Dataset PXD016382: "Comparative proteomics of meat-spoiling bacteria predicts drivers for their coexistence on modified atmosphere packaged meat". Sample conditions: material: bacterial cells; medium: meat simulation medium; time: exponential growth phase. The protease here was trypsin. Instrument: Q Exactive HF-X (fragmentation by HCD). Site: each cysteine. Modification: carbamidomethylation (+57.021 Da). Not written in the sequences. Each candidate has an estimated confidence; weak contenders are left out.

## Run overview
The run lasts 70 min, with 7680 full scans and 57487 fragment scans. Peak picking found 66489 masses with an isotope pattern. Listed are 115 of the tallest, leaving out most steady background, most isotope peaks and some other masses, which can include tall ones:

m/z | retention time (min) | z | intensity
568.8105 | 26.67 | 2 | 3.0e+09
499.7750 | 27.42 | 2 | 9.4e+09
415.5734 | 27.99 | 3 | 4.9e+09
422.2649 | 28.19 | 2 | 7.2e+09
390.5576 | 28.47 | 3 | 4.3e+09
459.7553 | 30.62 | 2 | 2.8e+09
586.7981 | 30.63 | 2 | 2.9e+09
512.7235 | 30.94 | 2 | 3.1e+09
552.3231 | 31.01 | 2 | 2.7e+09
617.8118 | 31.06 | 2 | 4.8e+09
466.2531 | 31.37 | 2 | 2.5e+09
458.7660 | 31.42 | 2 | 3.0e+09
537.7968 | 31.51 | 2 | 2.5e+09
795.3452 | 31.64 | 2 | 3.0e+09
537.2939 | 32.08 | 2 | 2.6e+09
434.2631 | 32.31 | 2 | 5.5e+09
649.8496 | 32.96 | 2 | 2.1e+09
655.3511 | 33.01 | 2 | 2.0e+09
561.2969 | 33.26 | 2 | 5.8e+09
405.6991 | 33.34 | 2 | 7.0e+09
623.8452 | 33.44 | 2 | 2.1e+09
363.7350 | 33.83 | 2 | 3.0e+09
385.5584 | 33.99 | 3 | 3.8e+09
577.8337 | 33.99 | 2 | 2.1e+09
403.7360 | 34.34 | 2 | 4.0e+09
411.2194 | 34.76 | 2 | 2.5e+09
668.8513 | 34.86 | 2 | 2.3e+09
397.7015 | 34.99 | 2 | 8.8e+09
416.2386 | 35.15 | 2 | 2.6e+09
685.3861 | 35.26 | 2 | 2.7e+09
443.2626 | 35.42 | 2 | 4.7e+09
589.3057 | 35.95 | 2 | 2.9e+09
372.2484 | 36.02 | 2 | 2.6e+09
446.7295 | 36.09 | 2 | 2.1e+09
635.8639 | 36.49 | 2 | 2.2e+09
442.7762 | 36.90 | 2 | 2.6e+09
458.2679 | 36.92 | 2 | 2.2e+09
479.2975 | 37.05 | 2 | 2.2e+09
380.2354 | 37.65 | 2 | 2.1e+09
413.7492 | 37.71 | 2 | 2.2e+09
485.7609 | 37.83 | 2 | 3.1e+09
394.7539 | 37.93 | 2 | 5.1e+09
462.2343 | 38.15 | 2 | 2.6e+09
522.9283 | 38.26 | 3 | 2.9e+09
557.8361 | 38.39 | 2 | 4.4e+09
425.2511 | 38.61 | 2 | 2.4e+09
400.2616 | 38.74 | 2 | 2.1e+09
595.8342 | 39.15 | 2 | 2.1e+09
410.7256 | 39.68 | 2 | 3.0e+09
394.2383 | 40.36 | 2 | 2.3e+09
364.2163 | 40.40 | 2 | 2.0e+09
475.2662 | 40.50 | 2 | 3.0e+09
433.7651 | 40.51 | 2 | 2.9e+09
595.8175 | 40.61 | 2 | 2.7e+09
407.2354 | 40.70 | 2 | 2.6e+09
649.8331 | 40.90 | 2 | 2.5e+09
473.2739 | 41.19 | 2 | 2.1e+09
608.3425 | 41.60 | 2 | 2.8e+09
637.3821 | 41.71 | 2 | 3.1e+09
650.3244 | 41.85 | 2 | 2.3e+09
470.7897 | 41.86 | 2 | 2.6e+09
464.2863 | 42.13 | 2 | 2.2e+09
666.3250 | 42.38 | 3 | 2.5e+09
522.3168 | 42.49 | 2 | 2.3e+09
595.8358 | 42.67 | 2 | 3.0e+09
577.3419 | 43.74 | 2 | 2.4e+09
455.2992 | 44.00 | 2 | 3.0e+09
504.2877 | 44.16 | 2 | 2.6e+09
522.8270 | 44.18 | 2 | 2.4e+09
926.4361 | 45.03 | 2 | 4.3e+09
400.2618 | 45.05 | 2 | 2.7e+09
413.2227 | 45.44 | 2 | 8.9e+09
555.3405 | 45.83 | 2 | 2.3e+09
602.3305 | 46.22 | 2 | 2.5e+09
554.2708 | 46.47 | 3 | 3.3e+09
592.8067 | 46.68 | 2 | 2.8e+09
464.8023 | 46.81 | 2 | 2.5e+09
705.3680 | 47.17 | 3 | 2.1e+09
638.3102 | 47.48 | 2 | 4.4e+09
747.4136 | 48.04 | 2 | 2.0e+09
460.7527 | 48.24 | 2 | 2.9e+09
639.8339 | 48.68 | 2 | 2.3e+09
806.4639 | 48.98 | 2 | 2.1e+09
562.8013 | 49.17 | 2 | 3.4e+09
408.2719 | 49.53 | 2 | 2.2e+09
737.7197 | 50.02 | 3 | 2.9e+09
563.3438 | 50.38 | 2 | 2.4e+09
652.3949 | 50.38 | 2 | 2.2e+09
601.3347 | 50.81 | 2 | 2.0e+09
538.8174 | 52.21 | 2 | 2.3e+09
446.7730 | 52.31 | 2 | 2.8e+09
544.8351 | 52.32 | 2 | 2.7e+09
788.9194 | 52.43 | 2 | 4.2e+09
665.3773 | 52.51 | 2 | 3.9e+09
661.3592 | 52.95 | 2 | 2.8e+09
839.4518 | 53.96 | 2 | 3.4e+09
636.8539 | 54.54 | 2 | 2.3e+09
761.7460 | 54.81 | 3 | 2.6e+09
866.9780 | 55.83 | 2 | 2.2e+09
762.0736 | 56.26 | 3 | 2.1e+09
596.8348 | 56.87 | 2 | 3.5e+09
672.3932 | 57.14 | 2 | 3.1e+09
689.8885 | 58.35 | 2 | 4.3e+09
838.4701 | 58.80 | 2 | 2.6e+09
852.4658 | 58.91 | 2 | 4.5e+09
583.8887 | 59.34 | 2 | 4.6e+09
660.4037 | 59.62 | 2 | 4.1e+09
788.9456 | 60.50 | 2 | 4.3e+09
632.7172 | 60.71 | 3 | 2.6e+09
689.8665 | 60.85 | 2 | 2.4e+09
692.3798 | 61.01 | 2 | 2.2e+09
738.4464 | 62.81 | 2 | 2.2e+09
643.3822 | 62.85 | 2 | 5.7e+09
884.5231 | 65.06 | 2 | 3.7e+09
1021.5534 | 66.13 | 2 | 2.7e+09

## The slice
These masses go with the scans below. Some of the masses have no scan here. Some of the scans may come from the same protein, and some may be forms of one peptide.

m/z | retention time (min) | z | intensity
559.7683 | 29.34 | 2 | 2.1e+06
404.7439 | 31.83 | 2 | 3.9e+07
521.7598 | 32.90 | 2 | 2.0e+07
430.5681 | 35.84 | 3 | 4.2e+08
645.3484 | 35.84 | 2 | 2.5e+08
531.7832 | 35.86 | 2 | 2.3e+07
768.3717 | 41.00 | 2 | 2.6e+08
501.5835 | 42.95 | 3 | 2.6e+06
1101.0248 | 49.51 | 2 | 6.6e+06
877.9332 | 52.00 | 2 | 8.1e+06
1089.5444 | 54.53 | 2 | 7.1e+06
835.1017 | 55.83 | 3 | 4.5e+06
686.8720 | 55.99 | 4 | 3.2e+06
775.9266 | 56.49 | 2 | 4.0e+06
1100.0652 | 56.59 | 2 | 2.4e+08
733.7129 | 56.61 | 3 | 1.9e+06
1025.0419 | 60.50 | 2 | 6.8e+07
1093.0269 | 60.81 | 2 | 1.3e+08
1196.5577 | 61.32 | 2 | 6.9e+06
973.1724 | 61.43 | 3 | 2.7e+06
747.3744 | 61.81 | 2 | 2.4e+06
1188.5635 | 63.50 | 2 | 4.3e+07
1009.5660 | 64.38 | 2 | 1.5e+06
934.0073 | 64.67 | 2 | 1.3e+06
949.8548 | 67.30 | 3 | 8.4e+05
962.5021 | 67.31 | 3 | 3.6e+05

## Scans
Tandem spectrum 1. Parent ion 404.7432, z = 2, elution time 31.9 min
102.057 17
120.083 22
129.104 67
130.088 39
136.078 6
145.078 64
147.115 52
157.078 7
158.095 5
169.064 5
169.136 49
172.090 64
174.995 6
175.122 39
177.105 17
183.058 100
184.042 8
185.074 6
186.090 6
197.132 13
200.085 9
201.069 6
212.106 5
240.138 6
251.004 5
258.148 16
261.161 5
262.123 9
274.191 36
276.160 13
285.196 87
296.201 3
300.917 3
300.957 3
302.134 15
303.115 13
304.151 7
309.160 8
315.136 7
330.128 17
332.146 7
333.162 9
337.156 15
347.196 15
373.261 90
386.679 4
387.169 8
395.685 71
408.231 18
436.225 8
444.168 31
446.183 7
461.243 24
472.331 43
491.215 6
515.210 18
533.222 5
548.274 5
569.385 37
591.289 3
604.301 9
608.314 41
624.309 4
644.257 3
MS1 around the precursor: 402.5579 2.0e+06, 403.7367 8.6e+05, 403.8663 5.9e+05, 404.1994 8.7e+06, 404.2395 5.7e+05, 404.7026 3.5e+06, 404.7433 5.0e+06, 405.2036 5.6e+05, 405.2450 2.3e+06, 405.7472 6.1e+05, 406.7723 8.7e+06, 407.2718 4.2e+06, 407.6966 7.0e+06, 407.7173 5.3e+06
Best match: [-18.0106]-EGAPVVVR, 75%
Labelled peaks: {"y1": 175.122, "y2": 274.191, "y3": 373.261, "y4": 472.331, "y5": 569.385, "y5 2+": 285.196, "b2": 169.064, "b4": 337.156, "b5": 436.225, "y1-NH3": 158.095, "a3": 212.106, "a4": 309.160, "a5": 408.231, "internal PVV": 296.201, "imm E": 102.057}

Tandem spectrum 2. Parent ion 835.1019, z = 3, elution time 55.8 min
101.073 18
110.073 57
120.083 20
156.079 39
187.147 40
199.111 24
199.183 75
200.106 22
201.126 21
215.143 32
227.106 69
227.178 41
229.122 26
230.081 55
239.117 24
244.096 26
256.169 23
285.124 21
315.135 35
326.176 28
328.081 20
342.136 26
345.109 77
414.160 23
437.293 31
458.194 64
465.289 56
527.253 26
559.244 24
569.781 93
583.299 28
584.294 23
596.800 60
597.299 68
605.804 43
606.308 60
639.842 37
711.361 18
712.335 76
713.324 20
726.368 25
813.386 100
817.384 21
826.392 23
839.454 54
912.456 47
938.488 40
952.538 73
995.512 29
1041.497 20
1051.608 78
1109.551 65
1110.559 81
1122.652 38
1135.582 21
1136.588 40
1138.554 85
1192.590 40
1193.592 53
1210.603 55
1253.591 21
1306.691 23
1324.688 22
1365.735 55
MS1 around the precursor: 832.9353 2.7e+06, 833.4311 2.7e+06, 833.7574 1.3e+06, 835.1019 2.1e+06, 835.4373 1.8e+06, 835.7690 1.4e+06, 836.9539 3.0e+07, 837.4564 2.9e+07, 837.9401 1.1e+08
Best match: AAIFDAHLLVAQDPEVTGQIEEH, 99%
Labelled peaks: {"y1": 156.079, "y2": 285.124, "y4": 527.253, "y6": 712.335, "y7": 813.386, "y8": 912.456, "y9": 1041.497, "y10": 1138.554, "y10 2+": 569.781, "y11": 1253.591, "b3": 256.169, "b7": 726.368, "b8": 839.454, "b9": 952.538, "b10": 1051.608, "b11": 1122.652, "b13": 1365.735, "internal AQD": 315.135, "internal PEV": 326.176, "internal DPE": 342.136, "imm Q": 101.073, "imm H": 110.073, "imm F": 120.083}

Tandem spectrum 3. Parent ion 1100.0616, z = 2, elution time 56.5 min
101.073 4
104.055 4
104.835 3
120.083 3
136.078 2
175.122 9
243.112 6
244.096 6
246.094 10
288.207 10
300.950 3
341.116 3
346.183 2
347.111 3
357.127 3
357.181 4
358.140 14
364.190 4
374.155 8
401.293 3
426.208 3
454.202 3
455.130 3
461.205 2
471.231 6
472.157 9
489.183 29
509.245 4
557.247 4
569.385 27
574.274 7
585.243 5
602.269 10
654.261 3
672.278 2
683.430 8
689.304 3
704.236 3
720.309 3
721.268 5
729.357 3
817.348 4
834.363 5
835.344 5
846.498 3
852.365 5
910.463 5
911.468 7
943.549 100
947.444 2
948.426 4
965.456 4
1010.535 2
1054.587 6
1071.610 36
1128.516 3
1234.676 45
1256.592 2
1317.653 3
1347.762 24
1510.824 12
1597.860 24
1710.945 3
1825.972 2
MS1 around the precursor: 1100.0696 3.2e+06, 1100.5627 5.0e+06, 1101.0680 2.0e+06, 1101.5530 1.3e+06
Best match: MNQDISYLYQPYNPAILR, 99%
Labelled peaks: {"y1": 175.122, "y2": 288.207, "y3": 401.293, "y5": 569.385, "y6": 683.430, "y7": 846.498, "y8": 943.549, "y9": 1071.610, "y10": 1234.676, "y11": 1347.762, "y12": 1510.824, "y13": 1597.860, "y14": 1710.945, "y15": 1825.972, "b2": 246.094, "b3": 374.155, "b4": 489.183, "b5": 602.269, "b6": 689.304, "b7": 852.365, "b8": 965.456, "b9": 1128.516, "y9-NH3": 1054.587, "b3-NH3": 357.127, "b4-NH3": 472.157, "b5-NH3": 585.243, "b6-NH3": 672.278, "b7-H2O": 834.363, "b7-NH3": 835.344, "b8-H2O": 947.444, "b8-NH3": 948.426, "a5": 574.274, "internal NQ": 243.112, "internal QD": 244.096, "internal ISY-H2O": 346.183, "internal QDI": 357.181, "internal NQD": 358.140, "internal ISY": 364.190, "imm Q": 101.073, "imm M": 104.055, "imm Y": 136.078}

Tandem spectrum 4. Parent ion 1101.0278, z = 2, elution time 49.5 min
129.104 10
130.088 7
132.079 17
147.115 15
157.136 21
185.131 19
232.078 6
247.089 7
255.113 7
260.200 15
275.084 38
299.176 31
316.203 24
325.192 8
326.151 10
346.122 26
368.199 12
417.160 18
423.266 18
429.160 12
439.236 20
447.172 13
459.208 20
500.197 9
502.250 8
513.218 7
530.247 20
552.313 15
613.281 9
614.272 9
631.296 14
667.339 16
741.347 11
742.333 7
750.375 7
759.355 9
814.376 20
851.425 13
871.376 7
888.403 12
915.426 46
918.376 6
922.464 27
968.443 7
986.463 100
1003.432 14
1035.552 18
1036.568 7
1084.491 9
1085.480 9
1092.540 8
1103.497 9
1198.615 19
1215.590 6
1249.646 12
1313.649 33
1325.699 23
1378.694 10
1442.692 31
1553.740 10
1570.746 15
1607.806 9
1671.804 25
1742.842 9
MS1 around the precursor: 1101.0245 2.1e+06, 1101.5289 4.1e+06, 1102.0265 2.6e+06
Best match: AINCATQEDVIATM[+15.9949]DEYLK, 99%
Labelled peaks: {"y1": 147.115, "y2": 260.200, "y3": 423.266, "y4": 552.313, "y5": 667.339, "y6": 814.376, "y7": 915.426, "y8": 986.463, "y10": 1198.615, "y11": 1313.649, "y12": 1442.692, "y13": 1570.746, "y14": 1671.804, "y15": 1742.842, "b2": 185.131, "b3": 299.176, "b4": 459.208, "b5": 530.247, "b6": 631.296, "b7": 759.355, "b8": 888.403, "b9": 1003.432, "b11": 1215.590, "y1-H2O": 129.104, "y1-NH3": 130.088, "y6-CH4SO": 750.375, "y7-CH4SO": 851.425, "y8-CH4SO": 922.464, "y9-CH4SO": 1035.552, "y11-CH4SO": 1249.646, "y12-CH4SO": 1378.694, "y13-NH3": 1553.740, "y14-CH4SO": 1607.806, "b5-NH3": 513.218, "b6-H2O": 613.281, "b6-NH3": 614.272, "b7-H2O": 741.347, "b7-NH3": 742.333, "b8-NH3": 871.376, "b10-H2O": 1084.491, "b10-NH3": 1085.480, "a2": 157.136, "a5": 502.250, "internal CA": 232.078, "internal NC-CO": 247.089, "internal NC": 275.084, "internal NCA": 346.122, "internal NCAT": 447.172}

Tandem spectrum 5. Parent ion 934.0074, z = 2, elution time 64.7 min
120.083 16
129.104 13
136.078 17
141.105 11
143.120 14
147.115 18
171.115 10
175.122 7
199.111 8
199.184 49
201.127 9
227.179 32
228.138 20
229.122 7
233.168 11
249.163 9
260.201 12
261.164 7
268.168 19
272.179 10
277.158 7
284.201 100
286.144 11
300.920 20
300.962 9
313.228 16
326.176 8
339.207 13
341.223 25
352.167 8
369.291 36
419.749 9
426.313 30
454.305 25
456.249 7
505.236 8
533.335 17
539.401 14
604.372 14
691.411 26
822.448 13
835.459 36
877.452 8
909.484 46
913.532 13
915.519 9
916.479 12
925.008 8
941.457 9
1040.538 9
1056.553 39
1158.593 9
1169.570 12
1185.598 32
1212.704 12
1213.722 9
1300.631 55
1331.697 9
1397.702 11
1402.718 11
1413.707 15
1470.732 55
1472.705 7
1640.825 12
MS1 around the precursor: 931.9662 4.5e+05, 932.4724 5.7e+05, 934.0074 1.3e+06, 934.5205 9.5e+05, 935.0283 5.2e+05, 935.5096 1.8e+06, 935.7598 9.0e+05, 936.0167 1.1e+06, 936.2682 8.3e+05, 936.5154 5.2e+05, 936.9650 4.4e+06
Best match: LLGLGLDEFSMSASSVLK, 99%
Labelled peaks: {"y1": 147.115, "y2": 260.201, "y5": 533.335, "y6": 604.372, "y7": 691.411, "y8": 822.448, "y9": 909.484, "y10": 1056.553, "y11": 1185.598, "y12": 1300.631, "y13": 1413.707, "y14": 1470.732, "y16": 1640.825, "b2": 227.179, "b3": 284.201, "b5": 454.305, "y1-H2O": 129.104, "b11-H2O": 1158.593, "a2": 199.184, "a5": 426.313, "p-H2O 2+": 925.008, "internal LG-CO": 143.120, "internal LG": 171.115, "internal LD-CO": 201.127, "internal GLG": 228.138, "internal LD": 229.122, "internal GLD": 286.144, "internal LGLG": 341.223, "internal LDEF": 505.236, "imm F": 120.083}

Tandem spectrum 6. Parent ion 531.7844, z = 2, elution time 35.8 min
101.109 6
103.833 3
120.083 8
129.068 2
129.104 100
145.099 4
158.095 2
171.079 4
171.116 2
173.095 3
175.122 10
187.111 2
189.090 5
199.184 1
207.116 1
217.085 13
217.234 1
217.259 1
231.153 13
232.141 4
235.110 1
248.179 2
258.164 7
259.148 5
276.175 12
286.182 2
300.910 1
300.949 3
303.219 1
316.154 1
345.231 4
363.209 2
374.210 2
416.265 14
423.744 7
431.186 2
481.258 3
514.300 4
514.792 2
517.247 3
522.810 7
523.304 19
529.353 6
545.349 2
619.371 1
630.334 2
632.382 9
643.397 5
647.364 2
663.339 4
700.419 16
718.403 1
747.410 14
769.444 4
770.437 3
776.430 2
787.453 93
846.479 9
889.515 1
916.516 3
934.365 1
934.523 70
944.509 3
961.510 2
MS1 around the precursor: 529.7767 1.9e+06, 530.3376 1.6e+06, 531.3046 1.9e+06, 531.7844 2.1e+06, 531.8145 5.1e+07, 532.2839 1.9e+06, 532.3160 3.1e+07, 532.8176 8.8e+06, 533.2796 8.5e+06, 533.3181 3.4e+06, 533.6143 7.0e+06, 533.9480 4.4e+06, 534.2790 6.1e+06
Best match: TDVDSEIKR, 99%
Labelled peaks: {"y1": 175.122, "y2": 303.219, "y4": 545.349, "y5": 632.382, "y6": 747.410, "y6 2+": 374.210, "y7": 846.479, "y7 2+": 423.744, "y8": 961.510, "y8 2+": 481.258, "b2": 217.085, "b3": 316.154, "b4": 431.186, "y1-NH3": 158.095, "a2": 189.090, "imm K": 101.109}

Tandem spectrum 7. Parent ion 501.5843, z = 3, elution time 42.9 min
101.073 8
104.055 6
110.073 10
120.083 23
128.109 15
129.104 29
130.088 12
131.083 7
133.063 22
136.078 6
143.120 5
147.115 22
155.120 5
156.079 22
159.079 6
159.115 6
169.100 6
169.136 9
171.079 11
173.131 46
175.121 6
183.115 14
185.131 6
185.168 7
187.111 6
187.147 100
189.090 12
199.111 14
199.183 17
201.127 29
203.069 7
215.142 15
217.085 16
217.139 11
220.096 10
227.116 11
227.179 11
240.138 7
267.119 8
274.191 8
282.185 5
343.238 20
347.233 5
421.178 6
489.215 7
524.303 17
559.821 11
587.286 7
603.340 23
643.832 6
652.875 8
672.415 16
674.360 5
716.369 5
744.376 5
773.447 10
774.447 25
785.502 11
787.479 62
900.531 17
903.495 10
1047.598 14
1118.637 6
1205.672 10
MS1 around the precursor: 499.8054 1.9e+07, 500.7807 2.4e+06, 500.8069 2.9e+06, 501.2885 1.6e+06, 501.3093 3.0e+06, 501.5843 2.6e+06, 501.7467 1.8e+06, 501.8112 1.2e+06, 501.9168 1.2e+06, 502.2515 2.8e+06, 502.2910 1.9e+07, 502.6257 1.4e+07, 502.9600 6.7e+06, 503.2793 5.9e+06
Best match: TDLGEDKAAIFDAH, 85%
Labelled peaks: {"y1": 156.079, "y2": 227.116, "y4": 489.215, "y7": 744.376, "y11 2+": 587.286, "y12 2+": 643.832, "b2": 217.085, "a2": 189.090, "imm H": 110.073, "imm F": 120.083}

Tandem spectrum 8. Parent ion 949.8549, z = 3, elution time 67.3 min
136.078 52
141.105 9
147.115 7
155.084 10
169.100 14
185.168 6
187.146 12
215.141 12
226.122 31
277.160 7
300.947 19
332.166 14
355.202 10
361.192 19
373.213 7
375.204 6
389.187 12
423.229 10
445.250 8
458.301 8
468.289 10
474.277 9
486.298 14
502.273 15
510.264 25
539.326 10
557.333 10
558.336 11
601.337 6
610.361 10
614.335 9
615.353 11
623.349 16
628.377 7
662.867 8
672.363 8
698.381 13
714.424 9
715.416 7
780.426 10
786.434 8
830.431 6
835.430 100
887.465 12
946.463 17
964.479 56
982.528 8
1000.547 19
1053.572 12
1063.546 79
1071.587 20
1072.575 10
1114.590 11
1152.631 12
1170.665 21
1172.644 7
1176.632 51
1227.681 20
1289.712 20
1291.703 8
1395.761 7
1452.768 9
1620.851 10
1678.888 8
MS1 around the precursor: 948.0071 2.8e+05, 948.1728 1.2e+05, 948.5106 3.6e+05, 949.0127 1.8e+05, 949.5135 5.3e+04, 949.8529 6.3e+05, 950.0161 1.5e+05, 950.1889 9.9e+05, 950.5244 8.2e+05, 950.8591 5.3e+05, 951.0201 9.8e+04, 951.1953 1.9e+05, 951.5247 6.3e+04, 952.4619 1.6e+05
Best match: TLTGIAASDGIAVGPAYLLVEPDLSFEK, 99%
Labelled peaks: {"y1": 147.115, "y3": 423.229, "y4": 510.264, "y5": 623.349, "y7": 835.430, "y8": 964.479, "y9": 1063.546, "y10": 1176.632, "y11": 1289.712, "y12": 1452.768, "y14": 1620.851, "b2": 215.141, "b4": 373.213, "b5": 486.298, "b6": 557.333, "b7": 628.377, "b8": 715.416, "b9": 830.431, "b10": 887.465, "b11": 1000.547, "b12": 1071.587, "b13": 1170.665, "b14": 1227.681, "b16": 1395.761, "y8-H2O": 946.463, "b4-H2O": 355.202, "b5-H2O": 468.289, "b6-H2O": 539.326, "b7-H2O": 610.361, "b11-H2O": 982.528, "b12-H2O": 1053.572, "b13-H2O": 1152.631, "a2": 187.146, "a5": 458.301, "internal PA-CO": 141.105, "internal GP": 155.084, "internal PA": 169.100, "internal GPA": 226.122, "internal YL": 277.160, "internal PAY": 332.166, "internal GPAY": 389.187, "internal PAYL": 445.250, "internal PAYLL": 558.336, "imm Y": 136.078}

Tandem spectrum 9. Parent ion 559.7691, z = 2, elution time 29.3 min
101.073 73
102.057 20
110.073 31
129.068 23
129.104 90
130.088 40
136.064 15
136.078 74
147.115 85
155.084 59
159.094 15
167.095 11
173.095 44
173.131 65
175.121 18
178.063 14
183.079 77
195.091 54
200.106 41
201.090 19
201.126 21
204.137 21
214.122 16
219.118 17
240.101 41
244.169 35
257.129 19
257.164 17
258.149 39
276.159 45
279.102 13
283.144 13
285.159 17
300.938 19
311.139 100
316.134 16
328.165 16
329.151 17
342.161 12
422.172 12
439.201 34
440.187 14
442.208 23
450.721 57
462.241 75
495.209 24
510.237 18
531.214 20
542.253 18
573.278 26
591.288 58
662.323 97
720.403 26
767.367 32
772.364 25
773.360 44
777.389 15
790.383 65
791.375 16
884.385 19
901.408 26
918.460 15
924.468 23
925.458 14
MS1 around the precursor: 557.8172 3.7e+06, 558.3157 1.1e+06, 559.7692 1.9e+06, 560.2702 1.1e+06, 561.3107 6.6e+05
Best match: EAQQAEWEK, 99%
Labelled peaks: {"y1": 147.115, "y2": 276.159, "y3": 462.241, "y4": 591.288, "y5": 662.323, "y6": 790.383, "b2": 201.090, "b3": 329.151, "y1-H2O": 129.104, "y1-NH3": 130.088, "y2-H2O": 258.149, "y4-H2O": 573.278, "y6-NH3": 773.360, "y7-NH3": 901.408, "y7-H2O 2+": 450.721, "b2-H2O": 183.079, "b3-H2O": 311.139, "b4-H2O": 439.201, "b4-NH3": 440.187, "b5-H2O": 510.237, "a1": 102.057, "a2": 173.095, "internal AQ": 200.106, "internal QQ": 257.129, "internal EW": 316.134, "internal AQQ": 328.165, "imm Q": 101.073, "imm W": 159.094}

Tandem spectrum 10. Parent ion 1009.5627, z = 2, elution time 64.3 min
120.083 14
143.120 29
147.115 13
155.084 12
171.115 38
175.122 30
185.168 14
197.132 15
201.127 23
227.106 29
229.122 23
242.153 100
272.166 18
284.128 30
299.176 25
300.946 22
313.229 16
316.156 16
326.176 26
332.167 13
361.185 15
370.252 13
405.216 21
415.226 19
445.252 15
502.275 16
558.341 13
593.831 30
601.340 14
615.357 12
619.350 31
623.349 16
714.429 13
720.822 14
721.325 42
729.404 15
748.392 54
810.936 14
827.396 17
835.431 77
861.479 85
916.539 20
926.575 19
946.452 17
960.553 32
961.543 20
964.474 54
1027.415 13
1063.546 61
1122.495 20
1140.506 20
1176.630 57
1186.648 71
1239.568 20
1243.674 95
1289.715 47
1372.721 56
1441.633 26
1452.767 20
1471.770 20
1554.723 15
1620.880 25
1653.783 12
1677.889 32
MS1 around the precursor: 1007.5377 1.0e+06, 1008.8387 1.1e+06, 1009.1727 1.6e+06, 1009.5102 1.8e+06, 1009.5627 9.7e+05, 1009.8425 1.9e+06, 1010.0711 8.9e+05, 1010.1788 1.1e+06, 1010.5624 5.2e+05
Relative to scan 8, this peptide measures about 829.43 Da lighter. Recurring here: that scan's y1, y5, y7, y8, y9, y10, y11 and y14. Moved by the same mass: that scan's b11 to 171.115 (b2 here), b12 to 242.153 (b3 here).
Best match: GIAVGPAYLLVEPDLSFEK, 99%
Labelled peaks: {"y1": 147.115, "y5": 623.349, "y7": 835.431, "y8": 964.474, "y9": 1063.546, "y10": 1176.630, "y11": 1289.715, "y14": 1620.880, "y14 2+": 810.936, "y15": 1677.889, "b2": 171.115, "b3": 242.153, "b8": 729.404, "y3-H2O": 405.216, "a2": 143.120, "internal DLS": 316.156, "internal VEP": 326.176, "internal PAY": 332.167, "internal PAYL": 445.252, "internal PAYLL": 558.341, "imm F": 120.083}

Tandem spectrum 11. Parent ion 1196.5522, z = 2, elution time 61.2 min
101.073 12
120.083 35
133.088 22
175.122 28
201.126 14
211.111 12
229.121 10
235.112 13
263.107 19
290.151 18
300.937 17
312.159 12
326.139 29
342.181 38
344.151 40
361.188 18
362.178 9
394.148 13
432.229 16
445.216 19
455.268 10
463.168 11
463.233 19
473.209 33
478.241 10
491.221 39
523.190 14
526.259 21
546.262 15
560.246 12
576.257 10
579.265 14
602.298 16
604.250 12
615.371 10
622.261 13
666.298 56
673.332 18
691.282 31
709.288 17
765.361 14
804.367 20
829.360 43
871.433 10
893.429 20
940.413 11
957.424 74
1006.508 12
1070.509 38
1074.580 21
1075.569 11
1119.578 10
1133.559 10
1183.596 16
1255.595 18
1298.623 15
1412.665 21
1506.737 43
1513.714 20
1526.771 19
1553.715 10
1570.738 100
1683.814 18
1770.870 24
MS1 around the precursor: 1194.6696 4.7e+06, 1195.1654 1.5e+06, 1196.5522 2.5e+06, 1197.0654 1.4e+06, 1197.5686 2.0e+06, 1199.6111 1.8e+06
Best match: EVDFMSIGTNDLIQYSM[+15.9949]AADR, 90%
Labelled peaks: {"y1": 175.122, "y2": 290.151, "y3": 361.188, "y4": 432.229, "y5": 579.265, "y6": 666.298, "y7": 829.360, "y8": 957.424, "y9": 1070.509, "y10": 1183.596, "y11": 1298.623, "y12": 1412.665, "y13": 1513.714, "y14": 1570.738, "y15": 1683.814, "y16": 1770.870, "b2": 229.121, "b3": 344.151, "b4": 491.221, "b5": 622.261, "b6": 709.288, "y6-CH4SO": 602.298, "y7-CH4SO": 765.361, "y8-CH4SO": 893.429, "y9-CH4SO": 1006.508, "y14-CH4SO": 1506.737, "y14-NH3": 1553.715, "b2-H2O": 211.111, "b3-H2O": 326.139, "b4-H2O": 473.209, "b5-H2O": 604.250, "b6-H2O": 691.282, "b7-H2O": 804.367, "a2": 201.126, "internal DF-CO": 235.112, "internal DF": 263.107, "internal VDF": 362.178, "internal DFM": 394.148, "imm Q": 101.073, "imm F": 120.083}

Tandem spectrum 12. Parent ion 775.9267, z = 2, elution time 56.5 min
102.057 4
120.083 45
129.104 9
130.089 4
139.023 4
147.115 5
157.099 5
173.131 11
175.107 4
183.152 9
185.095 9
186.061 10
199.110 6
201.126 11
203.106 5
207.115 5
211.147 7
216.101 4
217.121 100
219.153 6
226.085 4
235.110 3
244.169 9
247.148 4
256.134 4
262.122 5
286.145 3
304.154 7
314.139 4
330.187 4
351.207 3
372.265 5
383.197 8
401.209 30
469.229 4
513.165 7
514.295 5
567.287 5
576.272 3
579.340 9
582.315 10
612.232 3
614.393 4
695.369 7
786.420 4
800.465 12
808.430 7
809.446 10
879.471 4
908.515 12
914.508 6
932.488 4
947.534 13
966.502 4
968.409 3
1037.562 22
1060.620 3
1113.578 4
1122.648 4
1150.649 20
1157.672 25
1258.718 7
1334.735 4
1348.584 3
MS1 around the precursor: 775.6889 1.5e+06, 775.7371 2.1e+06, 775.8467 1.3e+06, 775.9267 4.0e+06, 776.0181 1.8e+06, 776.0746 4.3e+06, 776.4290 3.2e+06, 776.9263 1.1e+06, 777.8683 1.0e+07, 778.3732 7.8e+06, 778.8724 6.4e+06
Best match: IMSHLLNVELPSPT, 99%
Labelled peaks: {"y2": 217.121, "y3": 304.154, "y4": 401.209, "y5": 514.295, "b4": 469.229, "b5": 582.315, "b7": 809.446, "b8": 908.515, "b9": 1037.562, "b10": 1150.649, "b12": 1334.735, "y1-H2O": 102.057, "y2-H2O": 199.110, "y3-H2O": 286.145, "y4-H2O": 383.197, "a10": 1122.648, "internal PS-CO": 157.099, "internal LP-CO": 183.152, "internal PS": 185.095, "internal LP": 211.147}

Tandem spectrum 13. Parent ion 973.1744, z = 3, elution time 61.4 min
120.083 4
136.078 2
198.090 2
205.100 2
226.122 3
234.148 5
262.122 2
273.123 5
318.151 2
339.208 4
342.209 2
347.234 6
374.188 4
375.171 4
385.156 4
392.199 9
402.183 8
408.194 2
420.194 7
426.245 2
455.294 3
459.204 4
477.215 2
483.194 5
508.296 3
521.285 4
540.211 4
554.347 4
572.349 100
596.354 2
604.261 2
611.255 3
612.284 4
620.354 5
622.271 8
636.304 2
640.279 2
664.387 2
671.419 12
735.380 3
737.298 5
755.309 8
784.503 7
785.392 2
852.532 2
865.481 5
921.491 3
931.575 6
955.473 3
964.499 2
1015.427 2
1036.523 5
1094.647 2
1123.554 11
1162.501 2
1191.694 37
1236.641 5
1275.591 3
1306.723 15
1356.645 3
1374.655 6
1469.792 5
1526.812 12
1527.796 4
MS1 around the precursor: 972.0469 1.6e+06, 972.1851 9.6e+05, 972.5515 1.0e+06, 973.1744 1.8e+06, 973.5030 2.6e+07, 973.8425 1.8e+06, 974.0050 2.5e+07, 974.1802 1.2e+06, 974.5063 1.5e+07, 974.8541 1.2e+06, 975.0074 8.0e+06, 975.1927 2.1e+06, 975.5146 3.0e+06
Best match: EVLLVANIGSPGDMEGVISN[+0.9840]GAEGVGLYR, 90%
Labelled peaks: {"y4": 508.296, "y6": 664.387, "y9": 921.491, "y10": 1036.523, "y11": 1123.554, "y12": 1236.641, "b3": 342.209, "b4": 455.294, "b8": 852.532, "imm Y": 136.078}

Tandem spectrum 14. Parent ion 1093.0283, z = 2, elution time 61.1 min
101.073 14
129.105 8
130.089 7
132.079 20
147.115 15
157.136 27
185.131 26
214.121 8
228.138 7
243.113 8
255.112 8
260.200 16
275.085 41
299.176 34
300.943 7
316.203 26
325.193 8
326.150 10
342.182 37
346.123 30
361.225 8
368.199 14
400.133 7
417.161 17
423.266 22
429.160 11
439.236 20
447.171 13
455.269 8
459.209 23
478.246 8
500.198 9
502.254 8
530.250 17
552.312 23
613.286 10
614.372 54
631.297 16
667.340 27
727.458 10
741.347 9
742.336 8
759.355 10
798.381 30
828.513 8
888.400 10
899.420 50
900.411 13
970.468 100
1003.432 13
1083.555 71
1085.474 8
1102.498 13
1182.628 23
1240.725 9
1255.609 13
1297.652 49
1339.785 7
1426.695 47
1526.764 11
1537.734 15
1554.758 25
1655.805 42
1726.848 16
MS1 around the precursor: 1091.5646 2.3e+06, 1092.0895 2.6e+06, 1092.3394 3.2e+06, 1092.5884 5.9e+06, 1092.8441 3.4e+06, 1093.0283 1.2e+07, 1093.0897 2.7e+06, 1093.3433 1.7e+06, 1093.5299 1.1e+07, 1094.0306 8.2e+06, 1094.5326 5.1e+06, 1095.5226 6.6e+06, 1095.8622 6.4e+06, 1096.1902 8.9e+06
Compared with scan 4, the neutral mass is about 16.00 Da lighter. The peaks in common include that scan's b7, b8, b9, y1, y2, y3, y4 and y5. Moved by the same mass: that scan's y6 to 798.381, y8 to 970.468, y10 to 1182.628, y11 to 1297.652, y12 to 1426.695.
Best match: AINCATQEDVIATMDEYLK, 99%
Labelled peaks: {"y1": 147.115, "y2": 260.200, "y3": 423.266, "y4": 552.312, "y5": 667.340, "y6": 798.381, "y8": 970.468, "y9": 1083.555, "y10": 1182.628, "y11": 1297.652, "y12": 1426.695, "y13": 1554.758, "y14": 1655.805, "y15": 1726.848, "b2": 185.131, "b3": 299.176, "b4": 459.209, "b5": 530.250, "b6": 631.297, "b7": 759.355, "b8": 888.400, "b9": 1003.432, "b10": 1102.498, "y1-H2O": 129.105, "y1-NH3": 130.089, "y13-NH3": 1537.734, "b6-H2O": 613.286, "b7-H2O": 741.347, "b7-NH3": 742.336, "b10-NH3": 1085.474, "a2": 157.136, "a5": 502.254, "internal IN": 228.138, "internal NC": 275.085, "internal NCA": 346.123, "internal NCAT": 447.171, "imm Q": 101.073}

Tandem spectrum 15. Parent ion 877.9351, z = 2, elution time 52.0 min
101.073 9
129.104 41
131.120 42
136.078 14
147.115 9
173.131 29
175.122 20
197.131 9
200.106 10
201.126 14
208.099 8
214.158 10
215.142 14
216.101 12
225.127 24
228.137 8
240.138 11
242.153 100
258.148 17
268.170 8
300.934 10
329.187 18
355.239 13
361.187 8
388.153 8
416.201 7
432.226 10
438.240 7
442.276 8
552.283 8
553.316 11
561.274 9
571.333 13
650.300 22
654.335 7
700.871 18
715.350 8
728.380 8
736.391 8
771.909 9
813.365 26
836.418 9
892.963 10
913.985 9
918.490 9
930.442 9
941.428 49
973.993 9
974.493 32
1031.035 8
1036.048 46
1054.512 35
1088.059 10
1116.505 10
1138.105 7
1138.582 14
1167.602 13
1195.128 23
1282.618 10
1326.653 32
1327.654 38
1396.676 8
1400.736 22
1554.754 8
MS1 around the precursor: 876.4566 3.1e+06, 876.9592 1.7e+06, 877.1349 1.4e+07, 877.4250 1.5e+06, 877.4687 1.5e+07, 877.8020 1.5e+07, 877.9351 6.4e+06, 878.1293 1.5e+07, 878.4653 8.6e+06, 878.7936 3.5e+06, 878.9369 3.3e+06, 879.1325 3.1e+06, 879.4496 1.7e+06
Compared with scan 11, this peptide measures about 637.23 Da lighter. The peaks in common include that scan's y1, y3 and y4.
Best match: SIGTNDLIQYSMAADR, 99%
Labelled peaks: {"y1": 175.122, "y3": 361.187, "y4": 432.226, "y6": 650.300, "y7": 813.365, "y8": 941.428, "y9": 1054.512, "y10": 1167.602, "y11": 1282.618, "y12": 1396.676, "y14": 1554.754, "b2": 201.126, "b3": 258.148, "b3-H2O": 240.138, "a2": 173.131, "internal LIQ": 355.239, "internal GTND": 388.153, "imm Q": 101.073, "imm Y": 136.078}

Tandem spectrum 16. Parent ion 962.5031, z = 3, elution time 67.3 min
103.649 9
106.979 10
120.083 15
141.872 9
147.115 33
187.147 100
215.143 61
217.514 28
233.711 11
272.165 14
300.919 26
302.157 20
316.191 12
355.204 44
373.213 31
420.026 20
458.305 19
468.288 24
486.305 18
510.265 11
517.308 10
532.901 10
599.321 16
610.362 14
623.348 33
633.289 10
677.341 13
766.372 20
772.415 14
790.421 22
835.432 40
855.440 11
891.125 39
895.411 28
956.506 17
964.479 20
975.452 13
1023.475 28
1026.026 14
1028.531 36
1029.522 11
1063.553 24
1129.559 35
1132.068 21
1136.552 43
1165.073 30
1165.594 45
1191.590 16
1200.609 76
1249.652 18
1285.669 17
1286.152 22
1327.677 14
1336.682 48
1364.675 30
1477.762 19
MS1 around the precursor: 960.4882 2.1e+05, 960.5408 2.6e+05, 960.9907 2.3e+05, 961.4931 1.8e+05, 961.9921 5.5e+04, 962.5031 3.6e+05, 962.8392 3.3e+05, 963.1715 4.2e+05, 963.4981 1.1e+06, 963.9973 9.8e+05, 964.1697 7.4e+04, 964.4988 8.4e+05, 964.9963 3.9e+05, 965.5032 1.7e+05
Best match: TLTGIAASDGIAVGPAYLLVEPDLSFEK with a calcium ion in place of two protons (+37.947 Da); the site is not settled, 40%
Labelled peaks: {"y1": 147.115, "y4": 510.265, "y5": 623.348, "y7": 835.432, "y8": 964.479, "y9": 1063.553, "y21 2+": 1129.559, "y22 2+": 1165.073, "y23 2+": 1200.609, "y25 2+": 1285.669, "y26 3+": 891.125, "b2": 215.143, "b3": 316.191, "b4": 373.213, "b5": 486.305, "y23-H2O 2+": 1191.590, "y26-NH3 2+": 1327.677, "b4-H2O": 355.204, "b5-H2O": 468.288, "b7-H2O": 610.362, "a2": 187.147, "a5": 458.305, "p-H2O 3+": 956.506, "internal LTG": 272.165, "imm F": 120.083}

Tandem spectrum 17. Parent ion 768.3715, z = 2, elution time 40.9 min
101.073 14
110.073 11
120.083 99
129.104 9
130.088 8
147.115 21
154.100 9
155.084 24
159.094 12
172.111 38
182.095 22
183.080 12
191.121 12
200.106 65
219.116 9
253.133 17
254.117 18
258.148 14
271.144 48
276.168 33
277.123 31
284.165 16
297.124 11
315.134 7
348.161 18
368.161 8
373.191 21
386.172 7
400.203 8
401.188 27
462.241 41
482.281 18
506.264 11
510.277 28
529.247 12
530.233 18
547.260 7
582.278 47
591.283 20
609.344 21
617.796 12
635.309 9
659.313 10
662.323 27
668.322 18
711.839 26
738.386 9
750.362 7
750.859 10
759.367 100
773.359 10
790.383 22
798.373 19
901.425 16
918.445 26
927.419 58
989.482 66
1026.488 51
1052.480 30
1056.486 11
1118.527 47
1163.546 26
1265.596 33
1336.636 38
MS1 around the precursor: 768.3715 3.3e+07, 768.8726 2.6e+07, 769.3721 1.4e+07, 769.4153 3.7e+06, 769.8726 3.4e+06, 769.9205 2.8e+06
Compared with scan 9, this peptide measures about 417.20 Da heavier. Shared peaks include that scan's y1, y3, y4, y5 and y6.
Best match: QAAFEAQQAEWEK, 99%
Labelled peaks: {"y1": 147.115, "y3": 462.241, "y4": 591.283, "y5": 662.323, "y6": 790.383, "y7": 918.445, "y8": 989.482, "y9": 1118.527, "y10": 1265.596, "y11": 1336.636, "b2": 200.106, "b3": 271.144, "b5": 547.260, "y1-H2O": 129.104, "y1-NH3": 130.088, "y2-H2O": 258.148, "y6-NH3": 773.359, "y7-NH3": 901.425, "b2-H2O": 182.095, "b2-NH3": 183.080, "b3-H2O": 253.133, "b3-NH3": 254.117, "b4-H2O": 400.203, "b4-NH3": 401.188, "b5-H2O": 529.247, "b5-NH3": 530.233, "b10-H2O": 1056.486, "a1": 101.073, "a2": 172.111, "p-H2O 2+": 759.367, "internal AF-CO": 191.121, "internal AF": 219.116, "internal FE": 277.123, "internal AFE": 348.161, "imm F": 120.083, "imm W": 159.094}

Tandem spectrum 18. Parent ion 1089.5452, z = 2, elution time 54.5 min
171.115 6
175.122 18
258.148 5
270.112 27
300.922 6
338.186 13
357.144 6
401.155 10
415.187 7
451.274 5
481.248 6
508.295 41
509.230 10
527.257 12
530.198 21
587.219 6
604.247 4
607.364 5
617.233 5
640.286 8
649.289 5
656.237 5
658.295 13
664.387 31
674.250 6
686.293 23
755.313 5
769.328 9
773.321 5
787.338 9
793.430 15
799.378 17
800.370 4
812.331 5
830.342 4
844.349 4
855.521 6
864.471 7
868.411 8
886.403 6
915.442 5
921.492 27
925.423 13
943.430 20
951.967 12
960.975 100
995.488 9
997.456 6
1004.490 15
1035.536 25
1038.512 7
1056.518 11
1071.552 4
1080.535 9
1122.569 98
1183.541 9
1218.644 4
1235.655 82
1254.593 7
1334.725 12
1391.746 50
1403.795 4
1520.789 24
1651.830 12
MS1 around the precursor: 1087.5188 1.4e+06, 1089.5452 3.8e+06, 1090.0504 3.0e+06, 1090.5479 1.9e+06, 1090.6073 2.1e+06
Against scan 13, the neutral mass is about 739.43 Da lighter. Shared peaks include scan 13's y4, y6 and y9.
Best match: IGSPGDMEGVISNGAEGVGLYR, 99%
Labelled peaks: {"y1": 175.122, "y2": 338.186, "y3": 451.274, "y4": 508.295, "y5": 607.364, "y6": 664.387, "y7": 793.430, "y8": 864.471, "y9": 921.492, "y10": 1035.536, "y11": 1122.569, "y12": 1235.655, "y13": 1334.725, "y14": 1391.746, "y15": 1520.789, "y16": 1651.830, "y19 2+": 960.975, "y20 2+": 1004.490, "b2": 171.115, "b3": 258.148, "b6": 527.257, "b7": 658.295, "b8": 787.338, "b10": 943.430, "b11": 1056.518, "y19-H2O 2+": 951.967, "y20-H2O 2+": 995.488, "b7-H2O": 640.286, "b8-H2O": 769.328, "b10-H2O": 925.423, "b11-H2O": 1038.512, "a10": 915.442, "p-H2O 2+": 1080.535, "internal PGD": 270.112, "internal SPGD": 357.144, "internal PGDM": 401.155, "internal PGDME": 530.198, "internal PGDMEG": 587.219}

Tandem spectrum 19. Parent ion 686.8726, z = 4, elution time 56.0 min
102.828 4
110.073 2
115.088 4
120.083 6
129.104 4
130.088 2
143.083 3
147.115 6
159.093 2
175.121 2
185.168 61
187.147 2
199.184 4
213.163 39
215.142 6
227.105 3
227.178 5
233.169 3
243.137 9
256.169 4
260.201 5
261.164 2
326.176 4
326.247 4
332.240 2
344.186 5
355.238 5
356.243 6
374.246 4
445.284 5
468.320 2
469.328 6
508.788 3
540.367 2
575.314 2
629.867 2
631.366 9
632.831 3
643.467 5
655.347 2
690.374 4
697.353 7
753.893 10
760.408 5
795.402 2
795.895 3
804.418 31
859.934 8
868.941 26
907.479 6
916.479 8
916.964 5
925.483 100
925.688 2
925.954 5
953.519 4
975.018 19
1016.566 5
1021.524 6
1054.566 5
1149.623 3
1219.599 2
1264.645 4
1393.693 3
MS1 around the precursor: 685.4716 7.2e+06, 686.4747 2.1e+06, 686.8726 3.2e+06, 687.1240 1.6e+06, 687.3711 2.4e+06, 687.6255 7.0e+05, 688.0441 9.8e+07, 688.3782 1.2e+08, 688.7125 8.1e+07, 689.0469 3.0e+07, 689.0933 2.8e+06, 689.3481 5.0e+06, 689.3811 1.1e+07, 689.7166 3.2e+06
Relative to scan 2, the neutral mass is about 241.18 Da heavier. Recurring here: scan 2's b3. Shifted by that mass, divided by the ion's charge: scan 2's y6 to 953.519 (y8 here), y7 to 1054.566 (y9 here), y10 2+ to 690.374 (y12 2+ here).
Best match: AAIFDAHLLVAQDPEVTGQIEEHIK, 90%
Labelled peaks: {"y1": 147.115, "y2": 260.201, "y5": 655.347, "y8": 953.519, "y9": 1054.566, "y12 2+": 690.374, "b2": 143.083, "b3": 256.169, "y1-H2O": 129.104, "y1-NH3": 130.088, "b18-NH3 2+": 916.479, "a2": 115.088, "imm H": 110.073, "imm F": 120.083}

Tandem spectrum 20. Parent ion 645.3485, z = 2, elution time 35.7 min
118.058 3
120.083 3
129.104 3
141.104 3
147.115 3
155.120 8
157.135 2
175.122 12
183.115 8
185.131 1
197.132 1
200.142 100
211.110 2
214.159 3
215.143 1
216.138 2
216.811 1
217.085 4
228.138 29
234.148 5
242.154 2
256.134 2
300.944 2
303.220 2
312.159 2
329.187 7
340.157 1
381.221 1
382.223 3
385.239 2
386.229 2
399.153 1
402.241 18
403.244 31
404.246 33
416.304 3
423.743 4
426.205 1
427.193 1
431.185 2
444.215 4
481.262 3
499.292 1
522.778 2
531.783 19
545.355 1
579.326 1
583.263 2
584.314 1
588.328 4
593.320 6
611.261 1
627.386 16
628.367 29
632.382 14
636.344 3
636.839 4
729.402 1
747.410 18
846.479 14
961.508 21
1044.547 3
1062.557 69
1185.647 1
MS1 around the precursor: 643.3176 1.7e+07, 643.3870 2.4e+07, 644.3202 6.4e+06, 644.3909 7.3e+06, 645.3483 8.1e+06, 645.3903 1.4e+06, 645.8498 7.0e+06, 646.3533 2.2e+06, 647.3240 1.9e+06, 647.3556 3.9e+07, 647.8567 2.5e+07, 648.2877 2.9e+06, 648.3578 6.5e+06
Against scan 6, this peptide measures about 227.13 Da heavier. The two peak together, so the shorter may have broken off the longer in the ion source. Recurring here: scan 6's y1, y2, y5, y6, y7, y7 2+, y8 and y8 2+. Shifted by that mass: scan 6's b2 to 444.215 (b4 here).
Best match: NITDVDSEIKR, 99%
Labelled peaks: {"y1": 175.122, "y2": 303.220, "y3": 416.304, "y5": 632.382, "y6": 747.410, "y7": 846.479, "y7 2+": 423.743, "y8": 961.508, "y8 2+": 481.262, "y9": 1062.557, "y9 2+": 531.783, "y10 2+": 588.328, "b2": 228.138, "b3": 329.187, "b4": 444.215, "y6-H2O": 729.402, "y9-H2O": 1044.547, "y9-H2O 2+": 522.778, "y10-H2O 2+": 579.326, "b2-NH3": 211.110, "b3-NH3": 312.159, "b4-H2O": 426.205, "b4-NH3": 427.193, "a2": 200.142, "p-H2O 2+": 636.344, "p-NH3 2+": 636.839, "internal IT-H2O": 197.132, "internal IT": 215.143, "internal TD": 217.085, "internal TDVD": 431.185}

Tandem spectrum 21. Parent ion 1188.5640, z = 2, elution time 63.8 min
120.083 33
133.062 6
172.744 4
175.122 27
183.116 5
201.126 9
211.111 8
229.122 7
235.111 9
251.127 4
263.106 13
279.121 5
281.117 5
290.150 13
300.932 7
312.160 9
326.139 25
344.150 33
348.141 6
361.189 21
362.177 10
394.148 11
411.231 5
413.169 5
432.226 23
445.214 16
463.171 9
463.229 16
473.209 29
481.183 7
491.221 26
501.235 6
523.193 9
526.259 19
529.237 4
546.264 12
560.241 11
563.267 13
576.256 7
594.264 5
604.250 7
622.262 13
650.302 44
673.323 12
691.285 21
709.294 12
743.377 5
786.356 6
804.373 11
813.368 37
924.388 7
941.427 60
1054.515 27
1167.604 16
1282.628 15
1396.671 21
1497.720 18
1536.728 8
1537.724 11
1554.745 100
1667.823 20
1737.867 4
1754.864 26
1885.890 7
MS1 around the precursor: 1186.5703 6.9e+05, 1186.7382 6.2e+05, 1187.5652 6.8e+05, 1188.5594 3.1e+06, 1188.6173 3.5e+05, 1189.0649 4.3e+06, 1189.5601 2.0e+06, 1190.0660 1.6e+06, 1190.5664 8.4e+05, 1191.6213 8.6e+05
Relative to scan 11, this peptide measures about 15.98 Da lighter. Shared peaks include that scan's b3, b4, b5, b6, y1, y2, y3 and y4. Shifted by that mass: that scan's y7 to 813.368, y8 to 941.427, y9 to 1054.515, y10 to 1167.604, y11 to 1282.628.
Best match: EVDFMSIGTNDLIQYSMAADR, 99%
Labelled peaks: {"y1": 175.122, "y2": 290.150, "y3": 361.189, "y4": 432.226, "y5": 563.267, "y6": 650.302, "y7": 813.368, "y8": 941.427, "y9": 1054.515, "y10": 1167.604, "y11": 1282.628, "y12": 1396.671, "y13": 1497.720, "y14": 1554.745, "y15": 1667.823, "y16": 1754.864, "y17": 1885.890, "b2": 229.122, "b3": 344.150, "b4": 491.221, "b5": 622.262, "b6": 709.294, "y14-H2O": 1536.728, "y14-NH3": 1537.724, "b2-H2O": 211.111, "b3-H2O": 326.139, "b4-H2O": 473.209, "b5-H2O": 604.250, "b6-H2O": 691.285, "b7-H2O": 804.373, "a2": 201.126, "a5": 594.264, "internal DF-CO": 235.111, "internal FM-CO": 251.127, "internal DF": 263.106, "internal FM": 279.121, "internal VDF": 362.177, "internal DFM": 394.148, "internal DFMS": 481.183, "imm F": 120.083}

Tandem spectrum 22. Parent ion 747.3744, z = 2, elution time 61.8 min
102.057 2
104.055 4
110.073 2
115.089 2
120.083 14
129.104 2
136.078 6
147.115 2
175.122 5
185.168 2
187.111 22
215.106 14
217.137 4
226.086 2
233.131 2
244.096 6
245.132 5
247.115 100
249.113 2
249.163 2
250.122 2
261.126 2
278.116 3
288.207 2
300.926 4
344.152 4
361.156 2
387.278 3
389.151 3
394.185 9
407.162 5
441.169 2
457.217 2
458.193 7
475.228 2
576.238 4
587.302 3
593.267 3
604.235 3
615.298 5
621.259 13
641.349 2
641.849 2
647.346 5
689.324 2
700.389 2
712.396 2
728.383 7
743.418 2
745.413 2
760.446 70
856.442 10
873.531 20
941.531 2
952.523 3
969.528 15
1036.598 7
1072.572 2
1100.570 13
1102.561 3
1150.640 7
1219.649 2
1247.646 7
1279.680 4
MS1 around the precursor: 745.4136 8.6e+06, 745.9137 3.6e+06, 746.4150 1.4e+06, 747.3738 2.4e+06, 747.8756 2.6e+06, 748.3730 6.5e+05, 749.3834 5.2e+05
Best match: ASVYGHLQIMFPM, 99%
Labelled peaks: {"y2": 247.115, "y3": 394.185, "b6": 615.298, "b7": 728.383, "b8": 856.442, "b9": 969.528, "b10": 1100.570, "b11": 1247.646, "a6": 587.302, "a7": 700.389, "a9": 941.531, "a10": 1072.572, "a11": 1219.649, "internal SV": 187.111, "internal FP-CO": 217.137, "internal FP": 245.132, "imm M": 104.055, "imm H": 110.073, "imm F": 120.083, "imm Y": 136.078}

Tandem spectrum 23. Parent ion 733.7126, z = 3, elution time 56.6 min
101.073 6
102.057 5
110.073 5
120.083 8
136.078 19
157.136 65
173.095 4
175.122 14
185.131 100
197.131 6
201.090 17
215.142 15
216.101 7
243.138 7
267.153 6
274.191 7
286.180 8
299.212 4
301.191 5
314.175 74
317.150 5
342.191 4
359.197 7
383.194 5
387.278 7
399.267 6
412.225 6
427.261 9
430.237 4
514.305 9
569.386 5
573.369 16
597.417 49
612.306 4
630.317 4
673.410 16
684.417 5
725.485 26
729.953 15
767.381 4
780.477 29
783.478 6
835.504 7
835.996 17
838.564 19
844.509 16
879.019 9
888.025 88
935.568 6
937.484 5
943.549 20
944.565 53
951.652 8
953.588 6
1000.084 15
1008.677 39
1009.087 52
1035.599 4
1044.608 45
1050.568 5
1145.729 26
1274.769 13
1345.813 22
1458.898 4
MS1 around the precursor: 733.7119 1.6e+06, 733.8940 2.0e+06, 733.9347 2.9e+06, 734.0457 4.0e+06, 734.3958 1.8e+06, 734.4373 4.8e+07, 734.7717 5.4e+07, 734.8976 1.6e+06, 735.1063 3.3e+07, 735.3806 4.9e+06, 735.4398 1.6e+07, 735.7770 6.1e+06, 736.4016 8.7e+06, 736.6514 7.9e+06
The same neutral mass as scan 3, at another charge and at about the same time. Shared peaks include scan 3's y1, y5 and y8.
Best match: MNQDISYLYQPYNPAILR, 60%
Labelled peaks: {"y1": 175.122, "y5": 569.386, "y8": 943.549, "imm Y": 136.078}

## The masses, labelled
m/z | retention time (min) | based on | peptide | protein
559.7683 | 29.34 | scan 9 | EAQQAEWEK | ptsI
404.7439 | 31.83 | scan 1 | [-18.0106]-EGAPVVVR (uncertain) | ptsI, if the peptide is right
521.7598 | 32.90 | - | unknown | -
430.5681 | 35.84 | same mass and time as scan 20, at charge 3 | NITDVDSEIKR | ptsI
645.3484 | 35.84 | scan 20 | NITDVDSEIKR | ptsI
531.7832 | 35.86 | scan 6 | TDVDSEIKR | ptsI
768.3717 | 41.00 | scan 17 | QAAFEAQQAEWEK | ptsI
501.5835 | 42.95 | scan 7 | TDLGEDKAAIFDAH | ptsI
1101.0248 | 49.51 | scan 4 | AINCATQEDVIATM[+15.9949]DEYLK | ptsI
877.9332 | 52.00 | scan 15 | SIGTNDLIQYSMAADR | ptsI
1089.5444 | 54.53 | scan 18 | IGSPGDMEGVISNGAEGVGLYR | ptsI
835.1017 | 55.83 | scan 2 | AAIFDAHLLVAQDPEVTGQIEEH | ptsI
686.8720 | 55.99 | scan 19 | AAIFDAHLLVAQDPEVTGQIEEHIK | ptsI
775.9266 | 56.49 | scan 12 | IMSHLLNVELPSPT | ptsI
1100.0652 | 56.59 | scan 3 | MNQDISYLYQPYNPAILR | ptsI
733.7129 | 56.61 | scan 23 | MNQDISYLYQPYNPAILR (uncertain) | ptsI, if the peptide is right
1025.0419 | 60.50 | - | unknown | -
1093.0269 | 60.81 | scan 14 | AINCATQEDVIATMDEYLK | ptsI
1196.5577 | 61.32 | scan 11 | EVDFMSIGTNDLIQYSM[+15.9949]AADR | ptsI
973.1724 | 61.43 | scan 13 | EVLLVANIGSPGDMEGVISN[+0.9840]GAEGVGLYR | ptsI
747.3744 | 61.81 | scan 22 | ASVYGHLQIMFPM | ptsI
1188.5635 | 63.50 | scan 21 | EVDFMSIGTNDLIQYSMAADR | ptsI
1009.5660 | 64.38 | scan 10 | GIAVGPAYLLVEPDLSFEK | ptsI
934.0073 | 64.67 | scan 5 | LLGLGLDEFSMSASSVLK | ptsI
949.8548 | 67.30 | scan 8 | TLTGIAASDGIAVGPAYLLVEPDLSFEK | ptsI
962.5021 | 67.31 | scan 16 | TLTGIAASDGIAVGPAYLLVEPDLSFEK, carrying a calcium ion in place of two protons (+37.947 Da) at an undetermined site (only a guess) | ptsI, if the peptide is right

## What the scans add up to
- Scans 2, 3, 4, 5, 6, 7, 8, 9, 10, 11, 12, 13, 14, 15, 17, 18, 19, 20, 21 and 22: 18 peptides of Phosphoenolpyruvate-protein phosphotransferase (ptsI, A0A2X0QXN3). These scans cover residues 5-32, 34-44, 65-96, 138-151, 244-256, 269-297, 382-394, 447-485, 517-534 and 554-572 of its 572 residues. Scans 1, 16 and 23 may belong here too.